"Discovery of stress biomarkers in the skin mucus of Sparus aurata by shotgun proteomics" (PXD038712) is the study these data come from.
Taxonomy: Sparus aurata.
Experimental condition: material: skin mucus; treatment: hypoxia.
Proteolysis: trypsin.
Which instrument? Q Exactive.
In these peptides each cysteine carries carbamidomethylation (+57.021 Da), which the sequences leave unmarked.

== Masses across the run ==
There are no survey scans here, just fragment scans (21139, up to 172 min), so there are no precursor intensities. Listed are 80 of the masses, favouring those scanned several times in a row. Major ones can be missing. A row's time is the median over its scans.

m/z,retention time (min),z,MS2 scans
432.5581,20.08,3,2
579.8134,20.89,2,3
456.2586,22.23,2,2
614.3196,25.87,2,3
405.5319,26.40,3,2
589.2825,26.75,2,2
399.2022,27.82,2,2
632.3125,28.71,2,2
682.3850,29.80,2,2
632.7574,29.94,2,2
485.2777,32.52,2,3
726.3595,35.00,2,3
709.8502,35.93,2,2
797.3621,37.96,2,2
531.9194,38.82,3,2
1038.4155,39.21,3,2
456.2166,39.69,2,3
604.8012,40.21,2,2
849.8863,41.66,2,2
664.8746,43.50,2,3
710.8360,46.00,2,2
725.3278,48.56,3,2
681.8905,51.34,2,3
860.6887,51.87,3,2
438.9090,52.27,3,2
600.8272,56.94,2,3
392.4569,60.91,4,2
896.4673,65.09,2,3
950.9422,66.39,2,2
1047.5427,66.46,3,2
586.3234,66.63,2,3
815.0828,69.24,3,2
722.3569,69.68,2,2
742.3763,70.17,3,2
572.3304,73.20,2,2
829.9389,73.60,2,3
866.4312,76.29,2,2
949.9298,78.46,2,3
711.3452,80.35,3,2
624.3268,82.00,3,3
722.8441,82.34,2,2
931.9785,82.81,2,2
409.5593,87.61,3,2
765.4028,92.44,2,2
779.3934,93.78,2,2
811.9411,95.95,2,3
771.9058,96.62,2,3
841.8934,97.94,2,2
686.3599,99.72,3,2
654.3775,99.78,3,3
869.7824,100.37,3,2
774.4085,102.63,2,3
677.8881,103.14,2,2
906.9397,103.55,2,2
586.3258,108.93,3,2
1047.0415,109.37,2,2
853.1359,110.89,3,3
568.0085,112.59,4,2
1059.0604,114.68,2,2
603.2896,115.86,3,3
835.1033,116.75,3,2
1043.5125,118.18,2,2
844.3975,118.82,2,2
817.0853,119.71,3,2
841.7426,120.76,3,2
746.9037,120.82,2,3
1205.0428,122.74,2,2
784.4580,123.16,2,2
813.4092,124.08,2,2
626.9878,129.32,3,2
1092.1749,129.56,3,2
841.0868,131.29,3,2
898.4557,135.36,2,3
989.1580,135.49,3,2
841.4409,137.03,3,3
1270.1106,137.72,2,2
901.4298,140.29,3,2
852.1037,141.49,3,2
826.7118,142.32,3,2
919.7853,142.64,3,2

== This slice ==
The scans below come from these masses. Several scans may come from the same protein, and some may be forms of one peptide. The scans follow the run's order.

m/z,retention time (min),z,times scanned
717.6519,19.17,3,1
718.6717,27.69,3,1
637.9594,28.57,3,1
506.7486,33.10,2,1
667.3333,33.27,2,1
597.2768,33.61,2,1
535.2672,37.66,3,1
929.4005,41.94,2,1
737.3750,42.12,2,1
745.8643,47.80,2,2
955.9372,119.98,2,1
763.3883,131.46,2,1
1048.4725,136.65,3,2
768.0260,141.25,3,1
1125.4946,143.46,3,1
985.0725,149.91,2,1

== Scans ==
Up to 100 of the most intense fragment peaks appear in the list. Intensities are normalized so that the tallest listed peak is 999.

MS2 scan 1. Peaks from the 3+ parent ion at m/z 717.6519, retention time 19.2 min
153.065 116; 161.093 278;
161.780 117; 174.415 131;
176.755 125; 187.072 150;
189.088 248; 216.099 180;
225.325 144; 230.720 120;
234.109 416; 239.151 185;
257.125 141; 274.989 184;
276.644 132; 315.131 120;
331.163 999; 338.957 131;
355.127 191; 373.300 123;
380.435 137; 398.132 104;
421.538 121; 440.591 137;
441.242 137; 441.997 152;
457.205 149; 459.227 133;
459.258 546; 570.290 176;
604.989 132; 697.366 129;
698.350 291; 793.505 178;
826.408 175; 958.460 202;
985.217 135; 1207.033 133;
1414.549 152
Ranking: {"STSGSGSVNTGEEDQQQKPSQ": "90%"}
Marked peaks:
- a2, 161.093
- int GE, 187.072
- b2, 189.088
- y2-H2O, 216.099
- y2, 234.109
- int QQ, 257.125
- b4-H2O, 315.131
- y3, 331.163
- y4, 459.258
- y5-NH3, 570.290
- y6-H2O, 697.366
- y6-NH3, 698.350
- y7-NH3, 826.408
- y8, 958.460

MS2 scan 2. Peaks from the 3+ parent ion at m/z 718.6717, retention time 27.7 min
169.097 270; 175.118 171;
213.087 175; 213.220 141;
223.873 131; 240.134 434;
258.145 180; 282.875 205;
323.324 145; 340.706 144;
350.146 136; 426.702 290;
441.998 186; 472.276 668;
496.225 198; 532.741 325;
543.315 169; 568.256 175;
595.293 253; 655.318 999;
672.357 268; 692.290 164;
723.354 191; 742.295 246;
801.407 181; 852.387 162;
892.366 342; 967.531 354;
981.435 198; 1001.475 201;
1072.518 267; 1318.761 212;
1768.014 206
Ranking: {"SRHDVQEETAAEEEAPVEK": "99%"}
Marked peaks:
- int AP, 169.097
- y2-H2O, 258.145
- b7^2, 426.702
- y4, 472.276
- b4, 496.225
- b9-H2O^2, 532.741
- y5, 543.315
- b10-H2O^2, 568.256
- b5, 595.293
- y6, 672.357
- b6, 723.354
- y7, 801.407
- b7, 852.387
- b8, 981.435
- y9, 1001.475
- y10, 1072.518

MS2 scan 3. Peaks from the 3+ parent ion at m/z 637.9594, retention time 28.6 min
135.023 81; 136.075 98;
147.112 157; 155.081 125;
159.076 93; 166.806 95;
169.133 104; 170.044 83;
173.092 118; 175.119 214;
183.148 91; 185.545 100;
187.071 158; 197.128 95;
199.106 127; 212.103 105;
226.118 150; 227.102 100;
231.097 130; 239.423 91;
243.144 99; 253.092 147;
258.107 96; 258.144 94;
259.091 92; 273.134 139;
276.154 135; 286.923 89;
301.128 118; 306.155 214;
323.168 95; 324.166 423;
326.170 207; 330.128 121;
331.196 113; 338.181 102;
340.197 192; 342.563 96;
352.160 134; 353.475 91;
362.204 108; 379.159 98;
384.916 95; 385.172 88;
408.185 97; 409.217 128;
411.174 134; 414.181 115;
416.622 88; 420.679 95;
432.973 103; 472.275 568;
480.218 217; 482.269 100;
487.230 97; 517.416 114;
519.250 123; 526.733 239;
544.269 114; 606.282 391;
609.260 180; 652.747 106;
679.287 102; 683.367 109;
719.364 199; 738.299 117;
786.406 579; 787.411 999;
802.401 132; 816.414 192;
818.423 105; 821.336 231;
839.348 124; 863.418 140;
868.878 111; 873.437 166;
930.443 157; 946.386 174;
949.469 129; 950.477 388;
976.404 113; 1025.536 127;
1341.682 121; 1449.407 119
Ranking: {"HDVQEETAAEEEAPVEK isolated at M+1": "99%"}
Marked peaks:
- y1, 147.112
- b2, 253.092
- y2-H2O, 258.144
- y2, 276.154
- a3, 324.166
- int PVE, 326.170
- int AEE, 330.128
- b3, 352.160
- b7-H2O^2, 411.174
- y4, 472.275
- b4, 480.218
- b5, 609.260
- b6, 738.299
- b7-H2O, 821.336
- b7, 839.348
- y8, 930.443

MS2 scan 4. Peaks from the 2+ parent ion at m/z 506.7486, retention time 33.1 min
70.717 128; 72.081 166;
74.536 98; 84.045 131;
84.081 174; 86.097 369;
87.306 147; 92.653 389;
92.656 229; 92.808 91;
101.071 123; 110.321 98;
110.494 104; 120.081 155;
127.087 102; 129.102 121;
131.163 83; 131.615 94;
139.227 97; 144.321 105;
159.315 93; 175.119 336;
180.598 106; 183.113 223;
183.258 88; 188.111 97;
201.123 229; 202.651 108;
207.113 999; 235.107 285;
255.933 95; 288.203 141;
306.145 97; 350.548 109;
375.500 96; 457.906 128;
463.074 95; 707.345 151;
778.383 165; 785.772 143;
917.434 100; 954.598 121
Ranking: {"SFAASTCIR": "95%"}
Marked peaks:
- imm L/I, 86.097
- imm F, 120.081
- y1, 175.119
- a2, 207.113
- b2, 235.107
- y2, 288.203
- b3, 306.145
- y6, 707.345
- y7, 778.383

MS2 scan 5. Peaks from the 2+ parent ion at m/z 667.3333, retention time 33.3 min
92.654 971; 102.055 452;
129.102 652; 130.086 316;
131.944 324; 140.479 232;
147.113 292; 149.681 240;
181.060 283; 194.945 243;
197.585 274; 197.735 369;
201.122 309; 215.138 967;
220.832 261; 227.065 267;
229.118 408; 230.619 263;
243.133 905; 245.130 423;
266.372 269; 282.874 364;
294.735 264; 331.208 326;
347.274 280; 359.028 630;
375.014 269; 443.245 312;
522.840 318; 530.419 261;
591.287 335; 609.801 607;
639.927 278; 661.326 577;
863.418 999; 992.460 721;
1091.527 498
Ranking: {"LEVETTSQDVGR": "90%"}
Marked peaks:
- imm E, 102.055
- a2, 215.138
- b2, 243.133
- y3, 331.208
- y6, 661.326
- y8, 863.418
- y9, 992.460
- y10, 1091.527

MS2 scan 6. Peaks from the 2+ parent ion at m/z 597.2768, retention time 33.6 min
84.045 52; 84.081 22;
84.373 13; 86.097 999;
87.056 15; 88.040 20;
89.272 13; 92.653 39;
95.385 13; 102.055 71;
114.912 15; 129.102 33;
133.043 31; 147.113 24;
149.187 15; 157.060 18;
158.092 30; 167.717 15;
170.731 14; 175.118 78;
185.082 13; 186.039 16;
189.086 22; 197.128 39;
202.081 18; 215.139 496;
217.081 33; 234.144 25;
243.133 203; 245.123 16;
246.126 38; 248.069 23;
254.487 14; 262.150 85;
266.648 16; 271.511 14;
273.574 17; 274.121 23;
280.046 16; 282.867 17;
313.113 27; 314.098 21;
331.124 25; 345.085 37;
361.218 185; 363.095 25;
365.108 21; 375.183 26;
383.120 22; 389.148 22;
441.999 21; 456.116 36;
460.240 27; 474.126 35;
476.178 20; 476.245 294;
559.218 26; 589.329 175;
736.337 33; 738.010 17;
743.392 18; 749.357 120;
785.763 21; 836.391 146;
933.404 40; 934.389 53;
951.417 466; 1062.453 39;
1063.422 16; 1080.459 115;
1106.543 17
Ranking: {"IEDSCIDVSR": "99%"}
Marked peaks:
- imm E-H2O, 84.045
- imm L/I, 86.097
- imm D, 88.040
- imm E, 102.055
- imm C(cam), 133.043
- y1-NH3, 158.092
- y1, 175.118
- a2, 215.139
- b2, 243.133
- y2-NH3, 245.123
- int CI-CO, 246.126
- int SC, 248.069
- y2, 262.150
- int CI, 274.121
- int DSC-H2O, 345.085
- y3, 361.218
- int DSC, 363.095
- y6^2, 375.183
- int CID, 389.148
- int DSCI, 476.178
- y4, 476.245
- y5, 589.329
- y6, 749.357
- y7, 836.391
- y8-H2O, 933.404
- y8-NH3, 934.389
- y8, 951.417
- y9-H2O, 1062.453
- y9, 1080.459

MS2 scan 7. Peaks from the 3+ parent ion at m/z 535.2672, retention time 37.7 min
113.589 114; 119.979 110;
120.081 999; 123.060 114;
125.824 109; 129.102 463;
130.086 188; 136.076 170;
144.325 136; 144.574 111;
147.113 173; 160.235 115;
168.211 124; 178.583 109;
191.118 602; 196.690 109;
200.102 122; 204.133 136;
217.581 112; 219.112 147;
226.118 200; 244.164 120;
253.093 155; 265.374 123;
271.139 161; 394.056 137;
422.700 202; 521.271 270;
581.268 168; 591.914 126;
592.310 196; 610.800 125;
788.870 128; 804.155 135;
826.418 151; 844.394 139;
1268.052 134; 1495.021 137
Ranking: {"AFQAAVTAHDAPGYGK": "90%"}
Marked peaks:
- imm F, 120.081
- y1-H2O, 129.102
- y1-NH3, 130.086
- imm Y, 136.076
- y1, 147.113
- a2, 191.118
- int QA, 200.102
- y2, 204.133
- b2, 219.112
- int APG, 226.118
- int HD, 253.093
- int QAA, 271.139
- y8^2, 422.700
- y5, 521.271
- y6, 592.310
- y8, 844.394

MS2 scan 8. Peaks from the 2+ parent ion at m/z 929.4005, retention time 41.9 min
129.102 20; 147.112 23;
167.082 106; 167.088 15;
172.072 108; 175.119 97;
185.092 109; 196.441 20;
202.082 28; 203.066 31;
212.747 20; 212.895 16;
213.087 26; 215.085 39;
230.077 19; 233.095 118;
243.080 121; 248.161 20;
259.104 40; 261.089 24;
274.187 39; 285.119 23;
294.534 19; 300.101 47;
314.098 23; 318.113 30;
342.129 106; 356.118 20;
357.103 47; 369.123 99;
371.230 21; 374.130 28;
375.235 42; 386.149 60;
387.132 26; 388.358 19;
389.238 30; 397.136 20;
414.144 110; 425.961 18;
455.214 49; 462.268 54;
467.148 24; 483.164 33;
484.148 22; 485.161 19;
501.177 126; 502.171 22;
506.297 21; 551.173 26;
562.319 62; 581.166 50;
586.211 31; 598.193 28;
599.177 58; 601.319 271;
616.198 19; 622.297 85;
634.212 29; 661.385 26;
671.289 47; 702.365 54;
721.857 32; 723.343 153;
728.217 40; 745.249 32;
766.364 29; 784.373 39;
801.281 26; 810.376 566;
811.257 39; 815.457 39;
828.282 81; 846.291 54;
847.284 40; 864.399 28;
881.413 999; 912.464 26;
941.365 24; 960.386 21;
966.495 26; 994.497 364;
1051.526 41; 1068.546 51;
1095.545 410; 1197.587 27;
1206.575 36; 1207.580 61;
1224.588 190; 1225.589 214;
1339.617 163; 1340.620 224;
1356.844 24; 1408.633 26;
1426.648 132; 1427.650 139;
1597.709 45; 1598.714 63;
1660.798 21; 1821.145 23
Ranking: {"EMGNSDETIASTCSTVR": "99%"}
Marked peaks:
- int GN, 172.072
- y1, 175.119
- int NS, 202.082
- int SD, 203.066
- a2, 233.095
- b2-H2O, 243.080
- int GNS, 259.104
- b2, 261.089
- y2, 274.187
- b3-H2O, 300.101
- b3, 318.113
- int GNSD, 374.130
- y3, 375.235
- b4-H2O, 414.144
- y4, 462.268
- b5-H2O, 501.177
- b6-H2O, 616.198
- y5, 622.297
- b6, 634.212
- y6, 723.343
- b7-H2O, 745.249
- y7, 810.376
- b8-H2O, 846.291
- b8-NH3, 847.284
- y8, 881.413
- y9, 994.497
- y10, 1095.545
- y11-H2O, 1206.575
- y11, 1224.588
- y11 iso1, 1225.589
- y12, 1339.617
- y12 iso1, 1340.620
- y13-H2O, 1408.633
- y13, 1426.648
- y13 iso1, 1427.650
- y15, 1597.709
- y15 iso1, 1598.714

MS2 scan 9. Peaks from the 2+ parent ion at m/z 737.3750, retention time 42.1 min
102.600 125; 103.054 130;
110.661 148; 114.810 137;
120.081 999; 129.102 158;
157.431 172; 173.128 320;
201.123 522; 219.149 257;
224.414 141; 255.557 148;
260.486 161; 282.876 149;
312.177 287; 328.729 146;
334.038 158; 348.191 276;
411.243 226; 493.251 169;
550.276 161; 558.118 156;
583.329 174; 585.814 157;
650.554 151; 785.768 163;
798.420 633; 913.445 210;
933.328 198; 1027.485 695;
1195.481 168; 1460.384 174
Ranking: {"SLFVNDNTTAVHR": "99%"}
Marked peaks:
- imm F, 120.081
- a2, 173.128
- b2, 201.123
- y2, 312.177
- b3, 348.191
- y3, 411.243
- y5, 583.329
- y7, 798.420
- y8, 913.445
- y9, 1027.485

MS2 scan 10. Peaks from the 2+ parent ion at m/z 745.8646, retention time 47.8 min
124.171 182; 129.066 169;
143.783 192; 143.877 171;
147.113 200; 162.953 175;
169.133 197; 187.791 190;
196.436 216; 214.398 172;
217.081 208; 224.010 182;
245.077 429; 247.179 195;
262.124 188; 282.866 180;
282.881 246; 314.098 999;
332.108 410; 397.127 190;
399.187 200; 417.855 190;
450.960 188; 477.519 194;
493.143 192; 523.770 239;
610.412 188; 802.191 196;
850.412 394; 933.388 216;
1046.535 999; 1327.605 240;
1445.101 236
Ranking: {"DESIPVSEEGTVTK": "90%"}
Marked peaks:
- y1, 147.113
- a2, 217.081
- b2, 245.077
- b3-H2O, 314.098
- b3, 332.108
- y10^2, 523.770
- y8, 850.412
- y10, 1046.535

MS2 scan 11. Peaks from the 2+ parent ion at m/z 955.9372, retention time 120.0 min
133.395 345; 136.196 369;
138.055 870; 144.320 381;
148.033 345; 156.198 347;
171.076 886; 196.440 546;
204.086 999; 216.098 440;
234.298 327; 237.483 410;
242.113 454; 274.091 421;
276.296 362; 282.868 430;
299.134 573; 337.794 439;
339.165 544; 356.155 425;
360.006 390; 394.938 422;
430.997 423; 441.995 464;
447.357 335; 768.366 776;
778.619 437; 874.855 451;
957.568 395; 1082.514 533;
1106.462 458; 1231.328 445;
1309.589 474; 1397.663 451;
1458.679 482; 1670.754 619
Ranking: {"(+42.01)-AGAGGGTSDLQWCFSQVK": "90%"}
Marked peaks:
- b2, 171.076
- int GGT, 216.098
- b3, 242.113
- b4, 299.134
- b5, 356.155
- y6, 768.366
- y8, 1082.514
- y11, 1397.663

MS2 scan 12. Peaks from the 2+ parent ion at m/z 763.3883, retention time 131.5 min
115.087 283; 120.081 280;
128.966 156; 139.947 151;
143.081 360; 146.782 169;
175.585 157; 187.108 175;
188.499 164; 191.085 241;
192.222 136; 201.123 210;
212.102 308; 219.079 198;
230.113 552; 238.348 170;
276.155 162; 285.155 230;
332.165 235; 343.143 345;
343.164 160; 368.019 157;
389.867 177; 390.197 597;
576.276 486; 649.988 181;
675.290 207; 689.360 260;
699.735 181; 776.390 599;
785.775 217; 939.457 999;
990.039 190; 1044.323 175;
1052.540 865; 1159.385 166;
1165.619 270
Ranking: {"AASMLLYSLWNEK": "99%"}
Marked peaks:
- a2, 115.087
- b2, 143.081
- int SM-CO, 191.085
- int SL, 201.123
- b3-H2O, 212.102
- int SM, 219.079
- b3, 230.113
- y2, 276.155
- int SML, 332.165
- b4-H2O, 343.143
- y3, 390.197
- y4, 576.276
- y5, 689.360
- y6, 776.390
- y7, 939.457
- y8, 1052.540
- y9, 1165.619

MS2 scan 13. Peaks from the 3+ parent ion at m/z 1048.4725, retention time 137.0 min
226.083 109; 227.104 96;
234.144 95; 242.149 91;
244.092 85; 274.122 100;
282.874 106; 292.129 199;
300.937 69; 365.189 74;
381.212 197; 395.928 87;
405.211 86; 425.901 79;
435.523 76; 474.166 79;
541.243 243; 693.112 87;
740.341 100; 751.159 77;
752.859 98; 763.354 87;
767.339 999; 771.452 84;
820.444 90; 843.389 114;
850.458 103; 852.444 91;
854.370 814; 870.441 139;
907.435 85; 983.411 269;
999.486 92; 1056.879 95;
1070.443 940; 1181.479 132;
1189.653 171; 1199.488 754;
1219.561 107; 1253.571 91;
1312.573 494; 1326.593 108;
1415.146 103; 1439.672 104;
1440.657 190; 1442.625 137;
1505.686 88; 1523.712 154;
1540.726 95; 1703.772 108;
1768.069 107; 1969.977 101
Ranking: {"SVENCVCILHNLTYQLESESPECFSK": "99%"}
Marked peaks:
- int EN-H2O, 226.083
- int PE, 227.104
- y2, 234.144
- int QL, 242.149
- int EN, 244.092
- int CI, 274.122
- int YQ, 292.129
- y3, 381.212
- int YQL, 405.211
- int SPEC, 474.166
- y4, 541.243
- y6, 767.339
- b14-H2O^2, 843.389
- y7, 854.370
- y8, 983.411
- y9, 1070.443
- y10-H2O, 1181.479
- y10, 1199.488
- y20-NH3^2, 1219.561
- y11, 1312.573
- b11, 1326.593
- b12, 1439.672
- b13-NH3, 1523.712
- b13, 1540.726
- b14, 1703.772

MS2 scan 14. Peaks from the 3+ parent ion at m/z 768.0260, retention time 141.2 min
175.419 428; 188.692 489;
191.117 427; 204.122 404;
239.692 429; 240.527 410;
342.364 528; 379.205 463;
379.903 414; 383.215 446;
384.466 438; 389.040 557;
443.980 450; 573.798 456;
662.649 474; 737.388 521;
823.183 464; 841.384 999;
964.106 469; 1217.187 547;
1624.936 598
Ranking: no peptide assigned

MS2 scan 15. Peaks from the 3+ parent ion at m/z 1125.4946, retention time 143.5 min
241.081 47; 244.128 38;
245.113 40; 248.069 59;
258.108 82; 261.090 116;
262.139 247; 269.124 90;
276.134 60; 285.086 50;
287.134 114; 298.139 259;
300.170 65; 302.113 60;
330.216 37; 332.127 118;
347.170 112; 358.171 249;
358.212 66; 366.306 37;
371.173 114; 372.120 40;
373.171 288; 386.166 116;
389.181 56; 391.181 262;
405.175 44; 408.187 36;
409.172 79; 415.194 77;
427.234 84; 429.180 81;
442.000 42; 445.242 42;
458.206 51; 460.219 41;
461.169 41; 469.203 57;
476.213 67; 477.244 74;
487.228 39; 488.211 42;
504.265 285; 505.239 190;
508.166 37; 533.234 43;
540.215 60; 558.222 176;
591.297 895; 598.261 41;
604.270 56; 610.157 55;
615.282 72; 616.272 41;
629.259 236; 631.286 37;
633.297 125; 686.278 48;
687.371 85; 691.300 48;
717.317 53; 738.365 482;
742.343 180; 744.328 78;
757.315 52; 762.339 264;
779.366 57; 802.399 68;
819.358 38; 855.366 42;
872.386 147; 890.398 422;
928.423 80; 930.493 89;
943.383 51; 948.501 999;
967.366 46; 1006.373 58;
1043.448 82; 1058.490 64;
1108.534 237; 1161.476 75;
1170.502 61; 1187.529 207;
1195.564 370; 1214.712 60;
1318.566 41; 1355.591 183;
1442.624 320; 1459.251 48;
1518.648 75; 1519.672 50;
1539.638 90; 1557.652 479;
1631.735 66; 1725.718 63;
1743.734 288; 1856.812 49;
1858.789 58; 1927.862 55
Ranking: {"ASQAFQEQPAEMEALWDSCSCPLFSLEDK": "99%"}
Marked peaks:
- y2-H2O, 244.128
- y2-NH3, 245.113
- int SC, 248.069
- int QE, 258.108
- int EM, 261.090
- y2, 262.139
- b3-H2O, 269.124
- int FQ, 276.134
- b3, 287.134
- int PAE, 298.139
- int LW, 300.170
- int WD, 302.113
- int AEM, 332.127
- int QAF, 347.170
- b4, 358.171
- int PLF, 358.212
- int CPL, 371.173
- y3-H2O, 373.171
- int QEQ, 386.166
- y3, 391.181
- int FQE, 405.175
- int LWD, 415.194
- int PAEM, 429.180
- int PLFS, 445.242
- int SCPL, 458.206
- int AEME, 461.169
- int AFQE, 476.213
- a5, 477.244
- b5-H2O, 487.228
- b5-NH3, 488.211
- y4, 504.265
- b5, 505.239
- int FQEQ, 533.234
- int PAEME, 558.222
- y5, 591.297
- b6-H2O, 615.282
- b6-NH3, 616.272
- int PAEMEA, 629.259
- b6, 633.297
- int PLFSLE, 687.371
- y6, 738.365
- b7-H2O, 744.328
- b7, 762.339
- b8, 890.398
- y8-H2O, 930.493
- y8, 948.501
- b10, 1058.490
- y9, 1108.534
- b11-NH3, 1170.502
- b11, 1187.529
- y10, 1195.564
- b12, 1318.566
- y11, 1355.591
- y12, 1442.624
- b14, 1518.648
- y13-H2O, 1539.638
- y13, 1557.652
- b15, 1631.735
- y14-H2O, 1725.718
- y14, 1743.734
- y15, 1856.812
- y16, 1927.862

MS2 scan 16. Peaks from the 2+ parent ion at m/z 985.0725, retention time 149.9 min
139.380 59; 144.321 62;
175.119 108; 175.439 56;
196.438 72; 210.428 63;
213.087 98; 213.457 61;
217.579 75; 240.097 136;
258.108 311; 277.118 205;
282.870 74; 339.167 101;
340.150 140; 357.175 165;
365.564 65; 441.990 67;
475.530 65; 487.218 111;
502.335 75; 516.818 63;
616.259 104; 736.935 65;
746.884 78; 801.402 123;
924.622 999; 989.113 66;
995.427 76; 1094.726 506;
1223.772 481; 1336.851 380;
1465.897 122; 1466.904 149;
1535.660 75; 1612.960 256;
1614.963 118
Ranking: {"QEVFELEGIPILVTLLR": "99%"}
Marked peaks:
- y1, 175.119
- b2-H2O, 240.097
- b2, 258.108
- int FE, 277.118
- b3-H2O, 339.167
- b3-NH3, 340.150
- b3, 357.175
- b4-NH3, 487.218
- y4, 502.335
- b5-NH3, 616.259
- y8, 924.622
- y10, 1094.726
- y11, 1223.772
- y12, 1336.851
- y13, 1465.897
- y13 iso1, 1466.904
- y14, 1612.960

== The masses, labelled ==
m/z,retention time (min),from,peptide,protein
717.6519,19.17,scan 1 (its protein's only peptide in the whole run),STSGSGSVNTGEEDQQQKPSQ,ATXN3 (rests on one peptide)
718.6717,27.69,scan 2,SRHDVQEETAAEEEAPVEK,Trichohyalin-like (A0A671TIU8)
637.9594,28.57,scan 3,HDVQEETAAEEEAPVEK isolated at M+1,Trichohyalin-like (A0A671TIU8)
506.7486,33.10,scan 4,SFAASTCIR,Metalloendopeptidase (A0A671UL10)
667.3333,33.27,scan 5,LEVETTSQDVGR,Trichohyalin-like (A0A671TIU8)
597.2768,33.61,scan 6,IEDSCIDVSR,Cofilin-1-like (A0A671YQQ7)
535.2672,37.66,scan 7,AFQAAVTAHDAPGYGK,NIPSNAP3B
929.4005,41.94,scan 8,EMGNSDETIASTCSTVR,PKP1
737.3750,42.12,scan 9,SLFVNDNTTAVHR,PKP1
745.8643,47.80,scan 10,DESIPVSEEGTVTK,Trichohyalin-like (A0A671TIU8)
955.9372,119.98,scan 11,(+42.01)-AGAGGGTSDLQWCFSQVK,Serine/threonine-protein phosphatase 2A 55 kDa regulatory subunit B (A0A671XV86)
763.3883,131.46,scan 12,AASMLLYSLWNEK,PKP1
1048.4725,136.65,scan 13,SVENCVCILHNLTYQLESESPECFSK,PKP1
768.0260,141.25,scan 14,no label,-
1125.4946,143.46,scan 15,ASQAFQEQPAEMEALWDSCSCPLFSLEDK,DPP3
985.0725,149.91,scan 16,QEVFELEGIPILVTLLR,PKP1

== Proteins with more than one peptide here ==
- Scans 2, 3, 5 and 10: 4 peptides of Trichohyalin-like (LOC115580185, A0A671TIU8). These scans cover residues 551-562, 1104-1122 and 1772-1785 of its 2747 residues.
- Scans 8, 9, 12, 13 and 16: 5 peptides of Plakophilin 1 (PKP1, A0A671YI06). These scans cover residues 282-298, 449-474, 630-646, 683-695 and 709-721 of its 727 residues.